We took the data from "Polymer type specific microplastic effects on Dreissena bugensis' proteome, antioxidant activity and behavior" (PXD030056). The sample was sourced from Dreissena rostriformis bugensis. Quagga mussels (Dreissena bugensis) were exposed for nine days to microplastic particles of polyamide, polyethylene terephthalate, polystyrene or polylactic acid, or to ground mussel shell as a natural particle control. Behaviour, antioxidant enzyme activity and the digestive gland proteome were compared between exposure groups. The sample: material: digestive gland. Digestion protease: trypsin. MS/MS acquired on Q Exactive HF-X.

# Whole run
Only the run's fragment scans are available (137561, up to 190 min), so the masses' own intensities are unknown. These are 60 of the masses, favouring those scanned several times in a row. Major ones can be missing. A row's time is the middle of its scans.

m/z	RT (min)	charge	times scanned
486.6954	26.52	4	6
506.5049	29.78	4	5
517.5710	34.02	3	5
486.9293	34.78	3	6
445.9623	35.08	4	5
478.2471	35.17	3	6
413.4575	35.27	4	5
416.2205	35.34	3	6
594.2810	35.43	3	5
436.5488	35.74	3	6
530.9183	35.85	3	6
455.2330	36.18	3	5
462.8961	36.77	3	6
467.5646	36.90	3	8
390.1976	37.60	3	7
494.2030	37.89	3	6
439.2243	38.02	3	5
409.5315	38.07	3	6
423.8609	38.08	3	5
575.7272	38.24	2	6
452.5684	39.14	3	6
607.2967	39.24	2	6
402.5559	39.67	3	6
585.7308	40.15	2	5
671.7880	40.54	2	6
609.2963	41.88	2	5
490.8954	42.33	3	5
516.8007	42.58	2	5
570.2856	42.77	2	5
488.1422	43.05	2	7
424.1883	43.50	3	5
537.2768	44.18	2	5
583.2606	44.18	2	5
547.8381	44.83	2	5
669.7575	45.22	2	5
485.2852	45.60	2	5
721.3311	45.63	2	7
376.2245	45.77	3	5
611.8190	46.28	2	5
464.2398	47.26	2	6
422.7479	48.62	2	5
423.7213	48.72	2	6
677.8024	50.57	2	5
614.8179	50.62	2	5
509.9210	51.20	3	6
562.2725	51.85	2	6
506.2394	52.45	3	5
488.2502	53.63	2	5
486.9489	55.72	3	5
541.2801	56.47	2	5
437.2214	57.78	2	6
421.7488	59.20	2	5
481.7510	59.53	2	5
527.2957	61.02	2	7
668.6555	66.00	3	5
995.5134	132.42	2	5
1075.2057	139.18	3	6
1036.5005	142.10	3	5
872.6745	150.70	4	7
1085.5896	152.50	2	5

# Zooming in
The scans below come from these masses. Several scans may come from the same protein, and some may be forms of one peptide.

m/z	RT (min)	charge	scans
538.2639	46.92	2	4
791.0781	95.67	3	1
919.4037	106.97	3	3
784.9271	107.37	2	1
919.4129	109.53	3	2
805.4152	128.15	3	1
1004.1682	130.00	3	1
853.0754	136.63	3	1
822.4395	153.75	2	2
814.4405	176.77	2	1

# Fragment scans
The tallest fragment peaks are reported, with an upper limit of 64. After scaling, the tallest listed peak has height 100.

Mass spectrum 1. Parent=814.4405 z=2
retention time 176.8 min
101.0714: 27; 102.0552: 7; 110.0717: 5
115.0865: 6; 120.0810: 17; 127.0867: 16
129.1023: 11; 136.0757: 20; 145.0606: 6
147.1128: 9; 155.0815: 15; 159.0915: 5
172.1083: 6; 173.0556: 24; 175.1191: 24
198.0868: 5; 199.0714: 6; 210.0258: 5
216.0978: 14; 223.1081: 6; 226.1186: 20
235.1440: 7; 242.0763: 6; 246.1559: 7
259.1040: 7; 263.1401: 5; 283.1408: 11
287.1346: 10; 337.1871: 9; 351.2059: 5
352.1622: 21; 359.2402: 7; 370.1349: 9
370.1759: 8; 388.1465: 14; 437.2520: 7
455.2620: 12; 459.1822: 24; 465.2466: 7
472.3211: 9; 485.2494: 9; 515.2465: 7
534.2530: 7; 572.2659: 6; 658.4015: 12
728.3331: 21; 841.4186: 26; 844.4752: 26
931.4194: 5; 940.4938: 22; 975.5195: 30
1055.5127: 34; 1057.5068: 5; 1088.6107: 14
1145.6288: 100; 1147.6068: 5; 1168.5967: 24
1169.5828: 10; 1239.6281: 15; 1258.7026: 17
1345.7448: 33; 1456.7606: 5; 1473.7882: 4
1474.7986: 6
What each peak is:
175.1191 y(1)
246.1559 y(2)
359.2402 y(3)
472.3211 y(4)
658.4015 y(5)
844.4752 y(6)
975.5195 y(7)
1088.6107 y(8)
1145.6288 y(9)
1258.7026 y(10)
1345.7448 y(11)
1473.7882 y(12)
155.0815 b(2)
283.1408 b(3)
370.1759 b(4)
1456.7606 y(12)-NH3
352.1622 b(4)-H2O
465.2466 b(5)-H2O
127.0867 a(2)
198.0868 QS-H2O internal
216.0978 QS internal
226.1186 PQ internal
101.0714 imm Q
159.0915 imm W
1474.7986 y(12) iso1
Proposed peptide: GPQSIGLMWWLLAR (prob. 0.99)

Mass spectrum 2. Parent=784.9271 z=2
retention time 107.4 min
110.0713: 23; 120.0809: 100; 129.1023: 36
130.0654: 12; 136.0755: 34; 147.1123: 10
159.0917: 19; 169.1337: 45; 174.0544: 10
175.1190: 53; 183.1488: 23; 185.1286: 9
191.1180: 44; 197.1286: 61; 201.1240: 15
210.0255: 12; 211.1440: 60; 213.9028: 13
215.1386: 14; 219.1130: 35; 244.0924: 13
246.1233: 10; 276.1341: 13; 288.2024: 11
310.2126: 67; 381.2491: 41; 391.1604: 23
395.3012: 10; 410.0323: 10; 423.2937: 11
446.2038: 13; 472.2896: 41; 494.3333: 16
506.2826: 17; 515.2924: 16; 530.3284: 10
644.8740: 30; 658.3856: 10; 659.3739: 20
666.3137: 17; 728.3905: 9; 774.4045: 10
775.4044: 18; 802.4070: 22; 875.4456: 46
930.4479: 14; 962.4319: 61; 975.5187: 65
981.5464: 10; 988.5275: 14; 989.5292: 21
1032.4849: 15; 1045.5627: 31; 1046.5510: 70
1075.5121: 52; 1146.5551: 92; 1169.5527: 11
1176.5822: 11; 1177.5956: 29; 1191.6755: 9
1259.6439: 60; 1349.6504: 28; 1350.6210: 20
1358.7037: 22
What each peak is:
175.1190 y(1)
288.2024 y(2)
472.2896 y(4)
802.4070 y(7)
962.4319 y(8)
1075.5121 y(9)
1146.5551 y(10)
1259.6439 y(11)
1358.7037 y(12)
728.3905 y(13)²⁺
211.1440 b(2)
310.2126 b(3)
423.2937 b(4)
494.3333 b(5)
183.1488 a(2)
395.3012 a(4)
381.2491 PVIA internal
Proposed peptide: IPVIALC(cam)NTDSPLR (prob. 0.99)

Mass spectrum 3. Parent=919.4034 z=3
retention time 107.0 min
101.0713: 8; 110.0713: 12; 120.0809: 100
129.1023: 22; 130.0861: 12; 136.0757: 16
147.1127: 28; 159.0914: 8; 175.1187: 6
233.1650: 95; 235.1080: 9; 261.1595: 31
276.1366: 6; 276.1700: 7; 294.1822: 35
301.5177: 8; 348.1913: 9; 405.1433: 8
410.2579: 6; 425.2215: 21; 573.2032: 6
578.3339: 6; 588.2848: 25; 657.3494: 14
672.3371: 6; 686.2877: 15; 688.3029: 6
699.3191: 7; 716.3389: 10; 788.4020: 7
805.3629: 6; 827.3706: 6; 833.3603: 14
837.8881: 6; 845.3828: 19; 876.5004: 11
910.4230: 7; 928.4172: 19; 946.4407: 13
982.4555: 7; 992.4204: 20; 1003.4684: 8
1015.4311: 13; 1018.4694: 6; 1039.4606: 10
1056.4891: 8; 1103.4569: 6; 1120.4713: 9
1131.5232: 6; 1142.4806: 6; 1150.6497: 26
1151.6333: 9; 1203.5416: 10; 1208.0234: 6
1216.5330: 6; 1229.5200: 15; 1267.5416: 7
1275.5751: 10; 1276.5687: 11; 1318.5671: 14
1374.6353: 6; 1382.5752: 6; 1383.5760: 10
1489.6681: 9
What each peak is:
147.1127 y(1)
294.1822 y(2)
425.2215 y(3)
588.2848 y(4)
716.3389 y(5)
845.3828 y(6)
992.4204 y(7)
1120.4713 y(8)
1267.5416 y(9)
1382.5752 y(10)
261.1595 b(2)
833.3603 b(7)
946.4407 b(8)
1003.4684 b(9)
1275.5751 b(12)
1374.6353 b(13)
1489.6681 b(14)
129.1023 y(1)-H2O
130.0861 y(1)-NH3
276.1700 y(2)-H2O
699.3191 y(5)-NH3
827.3706 y(6)-H2O
1103.4569 y(8)-NH3
1203.5416 y(9)-CH4SO
1318.5671 y(10)-CH4SO
928.4172 b(8)-H2O
233.1650 a(2)
805.3629 a(7)
405.1433 QM(ox)E internal
101.0713 imm Q
110.0713 imm H
120.0809 imm F
136.0757 imm Y
1276.5687 b(12) iso1
1383.5760 y(10) iso1
Proposed peptide: FLAC(cam)STH(ox)LGGTNVDFQM(ox)EQYMFK (prob. 0.55) / another sequence or form (prob. 0.45)

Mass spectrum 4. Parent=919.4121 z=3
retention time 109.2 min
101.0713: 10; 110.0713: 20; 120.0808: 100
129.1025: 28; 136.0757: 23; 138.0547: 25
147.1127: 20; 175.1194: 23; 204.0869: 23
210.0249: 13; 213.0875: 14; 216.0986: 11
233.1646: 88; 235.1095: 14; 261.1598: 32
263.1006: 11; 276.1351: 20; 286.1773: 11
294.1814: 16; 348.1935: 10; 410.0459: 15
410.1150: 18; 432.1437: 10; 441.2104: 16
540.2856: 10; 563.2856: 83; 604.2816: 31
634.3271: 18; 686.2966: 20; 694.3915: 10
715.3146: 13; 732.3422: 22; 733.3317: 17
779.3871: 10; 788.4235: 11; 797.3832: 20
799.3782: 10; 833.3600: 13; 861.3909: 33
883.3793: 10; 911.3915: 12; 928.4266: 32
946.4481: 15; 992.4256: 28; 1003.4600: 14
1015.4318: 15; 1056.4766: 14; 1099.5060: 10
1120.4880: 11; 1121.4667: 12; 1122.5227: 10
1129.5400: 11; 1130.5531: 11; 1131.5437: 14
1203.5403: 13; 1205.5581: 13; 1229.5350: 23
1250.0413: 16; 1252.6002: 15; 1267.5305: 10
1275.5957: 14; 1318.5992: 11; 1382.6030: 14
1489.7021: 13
What each peak is:
147.1127 y(1)
294.1814 y(2)
441.2104 y(3)
604.2816 y(4)
732.3422 y(5)
861.3909 y(6)
992.4256 y(7)
1120.4880 y(8)
1267.5305 y(9)
1382.6030 y(10)
261.1598 b(2)
833.3600 b(7)
946.4481 b(8)
1003.4600 b(9)
1275.5957 b(12)
1489.7021 b(14)
129.1025 y(1)-H2O
540.2856 y(4)-CH4SO
715.3146 y(5)-NH3
797.3832 y(6)-CH4SO
928.4266 b(8)-H2O
233.1646 a(2)
216.0986 TN internal
276.1351 FQ internal
101.0713 imm Q
110.0713 imm H
120.0808 imm F
136.0757 imm Y
Proposed peptide: FLAC(cam)STH(ox)LGGTNVDFQMEQYM(ox)FK (prob. 0.50) / another sequence or form (prob. 0.50)

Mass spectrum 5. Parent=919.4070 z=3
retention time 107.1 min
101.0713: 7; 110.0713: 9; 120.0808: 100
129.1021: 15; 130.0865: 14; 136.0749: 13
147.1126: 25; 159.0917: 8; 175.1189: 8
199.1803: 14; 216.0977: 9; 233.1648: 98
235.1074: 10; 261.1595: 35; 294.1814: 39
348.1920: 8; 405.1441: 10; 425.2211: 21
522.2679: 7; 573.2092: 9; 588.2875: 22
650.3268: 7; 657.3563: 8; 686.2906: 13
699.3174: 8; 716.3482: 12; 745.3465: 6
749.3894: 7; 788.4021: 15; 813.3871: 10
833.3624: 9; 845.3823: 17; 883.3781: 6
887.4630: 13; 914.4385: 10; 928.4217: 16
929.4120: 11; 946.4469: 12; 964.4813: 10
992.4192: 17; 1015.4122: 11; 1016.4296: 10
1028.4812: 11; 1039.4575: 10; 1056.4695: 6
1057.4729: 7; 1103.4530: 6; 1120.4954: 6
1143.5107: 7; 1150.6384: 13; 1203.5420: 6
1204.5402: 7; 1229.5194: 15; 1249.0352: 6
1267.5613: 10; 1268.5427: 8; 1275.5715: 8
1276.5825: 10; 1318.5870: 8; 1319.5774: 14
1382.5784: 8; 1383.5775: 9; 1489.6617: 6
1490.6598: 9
What each peak is:
147.1126 y(1)
294.1814 y(2)
425.2211 y(3)
588.2875 y(4)
716.3482 y(5)
845.3823 y(6)
992.4192 y(7)
1120.4954 y(8)
1267.5613 y(9)
1382.5784 y(10)
261.1595 b(2)
833.3624 b(7)
946.4469 b(8)
1275.5715 b(12)
1489.6617 b(14)
745.3465 b(14)²⁺
129.1021 y(1)-H2O
130.0865 y(1)-NH3
699.3174 y(5)-NH3
1103.4530 y(8)-NH3
1318.5870 y(10)-CH4SO
928.4217 b(8)-H2O
1143.5107 b(11)-H2O
233.1648 a(2)
216.0977 TN internal
405.1441 QM(ox)E internal
101.0713 imm Q
110.0713 imm H
120.0808 imm F
136.0749 imm Y
1276.5825 b(12) iso1
1383.5775 y(10) iso1
1490.6598 b(14) iso1
Proposed peptide: FLAC(cam)STH(ox)LGGTNVDFQM(ox)EQYMFK (prob. 0.55) / another sequence or form (prob. 0.45)

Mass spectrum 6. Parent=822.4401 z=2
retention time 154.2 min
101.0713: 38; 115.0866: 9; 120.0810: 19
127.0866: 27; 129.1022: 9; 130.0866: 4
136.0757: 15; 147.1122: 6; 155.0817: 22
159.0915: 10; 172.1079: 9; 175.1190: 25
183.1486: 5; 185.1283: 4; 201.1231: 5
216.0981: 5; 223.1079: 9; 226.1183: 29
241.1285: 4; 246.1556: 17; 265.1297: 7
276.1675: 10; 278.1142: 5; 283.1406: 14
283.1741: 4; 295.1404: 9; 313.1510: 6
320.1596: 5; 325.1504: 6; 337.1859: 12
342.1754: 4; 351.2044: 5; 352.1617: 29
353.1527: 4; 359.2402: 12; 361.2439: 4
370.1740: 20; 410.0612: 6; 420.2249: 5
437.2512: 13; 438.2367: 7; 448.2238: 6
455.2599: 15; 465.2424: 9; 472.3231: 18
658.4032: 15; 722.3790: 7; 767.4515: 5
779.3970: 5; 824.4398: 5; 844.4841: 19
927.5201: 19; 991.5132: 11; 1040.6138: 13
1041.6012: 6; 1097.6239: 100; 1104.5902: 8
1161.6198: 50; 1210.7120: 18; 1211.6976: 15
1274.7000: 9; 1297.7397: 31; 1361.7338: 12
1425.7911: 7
Compared with scan 1, this peptide measures about 16.00 Da heavier. Shared peaks include scan 1's b(3), b(4), y(1), y(2), y(3), y(4), y(5) and y(6). Shifted by that mass: that scan's y(7) to 991.5132, y(8) to 1104.5902, y(9) to 1161.6198, y(10) to 1274.7000, y(11) to 1361.7338.
What each peak is:
175.1190 y(1)
246.1556 y(2)
359.2402 y(3)
472.3231 y(4)
658.4032 y(5)
844.4841 y(6)
991.5132 y(7)
1104.5902 y(8)
1161.6198 y(9)
1274.7000 y(10)
1361.7338 y(11)
155.0817 b(2)
283.1406 b(3)
370.1740 b(4)
927.5201 y(7)-CH4SO
1097.6239 y(9)-CH4SO
1210.7120 y(10)-CH4SO
1297.7397 y(11)-CH4SO
1425.7911 y(12)-CH4SO
265.1297 b(3)-H2O
352.1617 b(4)-H2O
465.2424 b(5)-H2O
127.0866 a(2)
342.1754 a(4)
295.1404 PQS-H2O internal
313.1510 PQS internal
101.0713 imm Q
159.0915 imm W
Proposed peptide: GPQSIGLM(ox)WWLLAR (prob. 0.99)

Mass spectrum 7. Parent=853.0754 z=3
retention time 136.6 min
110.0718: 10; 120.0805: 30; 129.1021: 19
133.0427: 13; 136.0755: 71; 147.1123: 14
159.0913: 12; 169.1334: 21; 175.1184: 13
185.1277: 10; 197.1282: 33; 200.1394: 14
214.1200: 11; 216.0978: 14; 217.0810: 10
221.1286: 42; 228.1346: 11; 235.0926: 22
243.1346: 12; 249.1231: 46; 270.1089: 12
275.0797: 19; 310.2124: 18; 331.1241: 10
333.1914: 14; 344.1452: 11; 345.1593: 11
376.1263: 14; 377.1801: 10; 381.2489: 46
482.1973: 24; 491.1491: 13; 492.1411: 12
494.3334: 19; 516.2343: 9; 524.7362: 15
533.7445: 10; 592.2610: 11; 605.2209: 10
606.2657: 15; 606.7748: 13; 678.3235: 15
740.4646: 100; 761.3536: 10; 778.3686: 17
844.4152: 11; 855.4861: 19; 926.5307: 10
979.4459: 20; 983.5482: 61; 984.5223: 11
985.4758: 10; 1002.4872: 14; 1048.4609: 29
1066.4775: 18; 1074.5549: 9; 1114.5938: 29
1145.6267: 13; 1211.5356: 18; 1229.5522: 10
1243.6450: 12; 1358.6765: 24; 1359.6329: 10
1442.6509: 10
What each peak is:
235.0926 y(2)
1002.4872 y(9)
217.0810 b(2)
482.1973 b(4)
678.3235 b(6)
979.4459 b(9)
1066.4775 b(10)
533.7445 b(10)²⁺
1229.5522 b(11)
1442.6509 b(13)
778.3686 b(14)²⁺
331.1241 y(3)-H2O
491.1491 y(4)-H2O
492.1411 y(4)-NH3
605.2209 y(5)-NH3
985.4758 y(9)-NH3
761.3536 b(7)-H2O
1048.4609 b(10)-H2O
524.7362 b(10)-H2O²⁺
1211.5356 b(11)-H2O
606.2657 b(11)-H2O²⁺
310.2124 IPV internal
345.1593 ALC(cam) internal
376.1263 C(cam)NT internal
377.1801 YVN internal
381.2489 PVIA internal
494.3334 PVIAL internal
110.0718 imm H
133.0427 imm C(cam)
136.0755 imm Y
Proposed peptide: TDHQPVTEASYVNIPVIALC(cam)NTD (prob. 0.90)

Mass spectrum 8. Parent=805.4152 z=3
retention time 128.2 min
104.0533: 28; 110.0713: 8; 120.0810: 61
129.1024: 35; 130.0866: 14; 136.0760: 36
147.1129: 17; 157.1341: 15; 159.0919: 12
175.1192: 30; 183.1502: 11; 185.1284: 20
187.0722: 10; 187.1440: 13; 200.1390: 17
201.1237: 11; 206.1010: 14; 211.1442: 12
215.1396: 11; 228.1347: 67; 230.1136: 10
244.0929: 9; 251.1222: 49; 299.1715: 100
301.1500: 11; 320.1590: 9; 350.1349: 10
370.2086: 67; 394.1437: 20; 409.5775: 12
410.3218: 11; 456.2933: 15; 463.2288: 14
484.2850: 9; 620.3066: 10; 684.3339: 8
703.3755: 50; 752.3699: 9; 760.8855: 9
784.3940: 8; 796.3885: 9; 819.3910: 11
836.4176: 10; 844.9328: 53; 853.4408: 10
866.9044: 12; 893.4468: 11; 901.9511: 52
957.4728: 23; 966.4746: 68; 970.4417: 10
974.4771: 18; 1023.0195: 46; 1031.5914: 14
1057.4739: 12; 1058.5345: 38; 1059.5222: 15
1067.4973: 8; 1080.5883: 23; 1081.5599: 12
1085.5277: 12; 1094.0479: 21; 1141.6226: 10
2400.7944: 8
What each peak is:
175.1192 y(1)
703.3755 y(12)²⁺
760.8855 y(13)²⁺
844.9328 y(15)²⁺
901.9511 y(16)²⁺
966.4746 y(17)²⁺
1023.0195 y(18)²⁺
1058.5345 y(19)²⁺
1094.0479 y(20)²⁺
228.1347 b(2)
299.1715 b(3)
370.2086 b(4)
752.3699 y(13)-NH3²⁺
836.4176 y(15)-NH3²⁺
893.4468 y(16)-NH3²⁺
957.4728 y(17)-H2O²⁺
200.1390 a(2)
157.1341 IA-CO internal
185.1284 IA internal
187.0722 AD internal
201.1237 IS internal
244.0929 EN internal
136.0760 imm Y
Proposed peptide: (carb)-AIAAIENPADVC(cam)VISARPYGQR (prob. 0.70) / another sequence or form (prob. 0.30)

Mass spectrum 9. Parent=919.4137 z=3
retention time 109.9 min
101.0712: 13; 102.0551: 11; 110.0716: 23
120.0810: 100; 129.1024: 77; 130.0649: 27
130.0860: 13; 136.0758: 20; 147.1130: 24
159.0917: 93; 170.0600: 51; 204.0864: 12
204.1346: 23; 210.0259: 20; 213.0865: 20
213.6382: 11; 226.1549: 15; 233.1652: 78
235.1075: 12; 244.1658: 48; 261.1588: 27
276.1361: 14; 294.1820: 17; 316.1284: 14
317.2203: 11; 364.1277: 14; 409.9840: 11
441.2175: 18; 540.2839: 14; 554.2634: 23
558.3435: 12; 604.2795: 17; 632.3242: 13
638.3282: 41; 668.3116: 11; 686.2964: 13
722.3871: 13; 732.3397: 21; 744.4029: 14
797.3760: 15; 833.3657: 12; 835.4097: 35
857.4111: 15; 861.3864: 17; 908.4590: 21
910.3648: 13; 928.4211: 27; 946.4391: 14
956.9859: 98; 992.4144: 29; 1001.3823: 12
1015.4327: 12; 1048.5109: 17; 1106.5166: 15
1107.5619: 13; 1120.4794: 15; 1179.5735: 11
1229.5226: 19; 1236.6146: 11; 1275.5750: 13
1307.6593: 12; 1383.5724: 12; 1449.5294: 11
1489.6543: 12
What each peak is:
147.1130 y(1)
294.1820 y(2)
441.2175 y(3)
604.2795 y(4)
732.3397 y(5)
861.3864 y(6)
992.4144 y(7)
1120.4794 y(8)
261.1588 b(2)
833.3657 b(7)
946.4391 b(8)
1275.5750 b(12)
1489.6543 b(14)
129.1024 y(1)-H2O
130.0860 y(1)-NH3
540.2839 y(4)-CH4SO
928.4211 b(8)-H2O
233.1652 a(2)
101.0712 imm Q
102.0551 imm E
110.0716 imm H
120.0810 imm F
136.0758 imm Y
Proposed peptide: FLAC(cam)STH(ox)LGGTNVDFQMEQYM(ox)FK (prob. 0.70) / another sequence or form (prob. 0.30)

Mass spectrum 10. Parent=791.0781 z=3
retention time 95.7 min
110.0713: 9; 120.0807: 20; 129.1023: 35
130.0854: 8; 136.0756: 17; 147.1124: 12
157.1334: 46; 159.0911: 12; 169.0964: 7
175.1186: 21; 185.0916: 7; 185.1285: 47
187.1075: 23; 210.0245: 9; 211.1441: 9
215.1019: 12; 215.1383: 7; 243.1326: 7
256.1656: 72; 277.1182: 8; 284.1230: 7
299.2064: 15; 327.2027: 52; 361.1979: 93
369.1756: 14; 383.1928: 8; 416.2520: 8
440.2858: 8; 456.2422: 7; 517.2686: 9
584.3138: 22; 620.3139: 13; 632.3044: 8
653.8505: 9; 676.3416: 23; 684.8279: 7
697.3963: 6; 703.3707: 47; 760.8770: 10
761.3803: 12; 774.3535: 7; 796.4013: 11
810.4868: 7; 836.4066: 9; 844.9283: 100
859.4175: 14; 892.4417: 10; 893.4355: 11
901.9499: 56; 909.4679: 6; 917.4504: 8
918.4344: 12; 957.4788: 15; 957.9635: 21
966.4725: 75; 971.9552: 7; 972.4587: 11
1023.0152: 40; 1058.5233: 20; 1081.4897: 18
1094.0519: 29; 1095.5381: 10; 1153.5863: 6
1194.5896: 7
What each peak is:
175.1186 y(1)
620.3139 y(5)
703.3707 y(12)²⁺
760.8770 y(13)²⁺
796.4013 y(14)²⁺
844.9283 y(15)²⁺
901.9499 y(16)²⁺
1023.0152 y(18)²⁺
1058.5233 y(19)²⁺
1094.0519 y(20)²⁺
185.1285 b(2)
256.1656 b(3)
327.2027 b(4)
440.2858 b(5)
917.4504 y(8)-NH3
836.4066 y(15)-NH3²⁺
893.4355 y(16)-NH3²⁺
957.9635 y(17)-NH3²⁺
157.1334 a(2)
299.2064 a(4)
169.0964 PA internal
187.1075 DV-CO internal
215.1019 DV internal
215.1383 IE-CO internal
243.1326 IE internal
284.1230 PAD internal
383.1928 PADV internal
136.0756 imm Y
761.3803 y(13)²⁺ iso1
Proposed peptide: AIAAIENPADVC(cam)VISARPYGQR (prob. 0.99)

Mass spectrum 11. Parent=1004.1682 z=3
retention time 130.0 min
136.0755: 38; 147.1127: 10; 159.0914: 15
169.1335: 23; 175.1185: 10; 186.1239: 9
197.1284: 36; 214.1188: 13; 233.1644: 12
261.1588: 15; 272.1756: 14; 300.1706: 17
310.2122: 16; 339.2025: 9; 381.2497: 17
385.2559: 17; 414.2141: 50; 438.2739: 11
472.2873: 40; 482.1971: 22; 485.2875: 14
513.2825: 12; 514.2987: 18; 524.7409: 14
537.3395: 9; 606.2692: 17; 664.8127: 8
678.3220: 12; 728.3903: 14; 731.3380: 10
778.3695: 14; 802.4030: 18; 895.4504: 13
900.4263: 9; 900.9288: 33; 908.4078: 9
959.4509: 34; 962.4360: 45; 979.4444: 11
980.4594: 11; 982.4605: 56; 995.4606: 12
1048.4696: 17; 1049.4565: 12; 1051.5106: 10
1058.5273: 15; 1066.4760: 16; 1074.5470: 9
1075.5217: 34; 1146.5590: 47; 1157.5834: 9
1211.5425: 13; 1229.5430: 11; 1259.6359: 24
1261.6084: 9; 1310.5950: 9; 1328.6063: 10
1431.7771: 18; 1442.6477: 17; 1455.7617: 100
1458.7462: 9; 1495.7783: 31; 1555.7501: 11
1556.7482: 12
Relative to scan 7, the neutral mass is about 453.28 Da heavier. Shared peaks include that scan's b(4), b(6), b(9), b(10), b(11), b(13) and b(14)²⁺. Shifted by that mass: that scan's y(9) to 1455.7617 (y(13) here).
What each peak is:
175.1185 y(1)
385.2559 y(3)
472.2873 y(4)
802.4030 y(7)
962.4360 y(8)
1075.5217 y(9)
1146.5590 y(10)
1259.6359 y(11)
1455.7617 y(13)
728.3903 y(13)²⁺
482.1971 b(4)
678.3220 b(6)
908.4078 b(8)
979.4444 b(9)
1066.4760 b(10)
1229.5430 b(11)
1328.6063 b(12)
664.8127 b(12)²⁺
1442.6477 b(13)
1555.7501 b(14)
778.3695 b(14)²⁺
1048.4696 b(10)-H2O
1049.4565 b(10)-NH3
524.7409 b(10)-H2O²⁺
1211.5425 b(11)-H2O
606.2692 b(11)-H2O²⁺
1310.5950 b(12)-H2O
1261.6084 b(23)-NH3²⁺
169.1335 PV-CO internal
186.1239 VN-CO internal
197.1284 PV internal
214.1188 VN internal
310.2122 IPV internal
381.2497 PVIA internal
136.0755 imm Y
1556.7482 b(14) iso1
Proposed peptide: TDHQPVTEASYVNIPVIALC(cam)NTDSPLR (prob. 0.99)

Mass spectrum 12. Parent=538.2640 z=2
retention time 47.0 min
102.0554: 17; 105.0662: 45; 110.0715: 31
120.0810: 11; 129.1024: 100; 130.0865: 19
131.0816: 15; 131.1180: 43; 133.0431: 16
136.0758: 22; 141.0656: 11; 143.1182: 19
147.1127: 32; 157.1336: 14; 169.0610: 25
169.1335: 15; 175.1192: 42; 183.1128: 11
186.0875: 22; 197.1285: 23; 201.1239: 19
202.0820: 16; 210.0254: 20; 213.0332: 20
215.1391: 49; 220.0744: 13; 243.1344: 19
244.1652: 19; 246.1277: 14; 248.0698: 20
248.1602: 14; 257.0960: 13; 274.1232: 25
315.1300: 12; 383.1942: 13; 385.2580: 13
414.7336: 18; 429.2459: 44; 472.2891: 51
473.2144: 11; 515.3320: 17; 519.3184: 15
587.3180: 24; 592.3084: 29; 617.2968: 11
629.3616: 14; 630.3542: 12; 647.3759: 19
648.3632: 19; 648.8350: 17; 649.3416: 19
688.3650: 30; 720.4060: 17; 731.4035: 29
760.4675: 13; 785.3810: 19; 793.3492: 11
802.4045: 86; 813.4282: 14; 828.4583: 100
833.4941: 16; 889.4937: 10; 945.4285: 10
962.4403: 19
Compared with scan 2, the neutral mass is about 493.33 Da lighter. Shared peaks include scan 2's y(1), y(4), y(7) and y(8).
What each peak is:
175.1192 y(1)
385.2580 y(3)
472.2891 y(4)
587.3180 y(5)
688.3650 y(6)
802.4045 y(7)
962.4403 y(8)
274.1232 b(2)
785.3810 y(7)-NH3
473.2144 y(8)-NH3²⁺
246.1277 a(2)
133.0431 imm C(cam)
Proposed peptide: LC(cam)NTDSPLR (prob. 0.99)

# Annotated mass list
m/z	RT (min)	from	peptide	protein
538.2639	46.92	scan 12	LC(cam)NTDSPLR	Small ribosomal subunit protein uS2 (A0A9D4REK5)
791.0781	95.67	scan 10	AIAAIENPADVC(cam)VISARPYGQR	Small ribosomal subunit protein uS2 (A0A9D4REK5)
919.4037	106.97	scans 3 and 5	FLAC(cam)STH(ox)LGGTNVDFQM(ox)EQYMFK (uncertain)	Small ribosomal subunit protein uS2 (A0A9D4REK5), if the peptide is right
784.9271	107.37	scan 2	IPVIALC(cam)NTDSPLR	Small ribosomal subunit protein uS2 (A0A9D4REK5)
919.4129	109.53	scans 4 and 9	FLAC(cam)STH(ox)LGGTNVDFQMEQYM(ox)FK (uncertain)	Small ribosomal subunit protein uS2 (A0A9D4REK5), if the peptide is right
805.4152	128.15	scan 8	(carb)-AIAAIENPADVC(cam)VISARPYGQR (uncertain)	Small ribosomal subunit protein uS2 (A0A9D4REK5), if the peptide is right
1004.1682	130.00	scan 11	TDHQPVTEASYVNIPVIALC(cam)NTDSPLR	Small ribosomal subunit protein uS2 (A0A9D4REK5)
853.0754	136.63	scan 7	TDHQPVTEASYVNIPVIALC(cam)NTD	Small ribosomal subunit protein uS2 (A0A9D4REK5)
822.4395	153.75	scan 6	GPQSIGLM(ox)WWLLAR	Small ribosomal subunit protein uS2 (A0A9D4REK5)
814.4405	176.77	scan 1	GPQSIGLMWWLLAR	Small ribosomal subunit protein uS2 (A0A9D4REK5)

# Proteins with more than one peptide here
- Scans 1, 2, 6, 7, 10, 11 and 12: 6 peptides of Small ribosomal subunit protein uS2 (DPMN_026449, A0A9D4REK5, Dreissena polymorpha). These scans cover residues 64-85, 129-155 and 167-180 of its 305 residues. Scans 3, 4, 5, 8 and 9 may belong here too.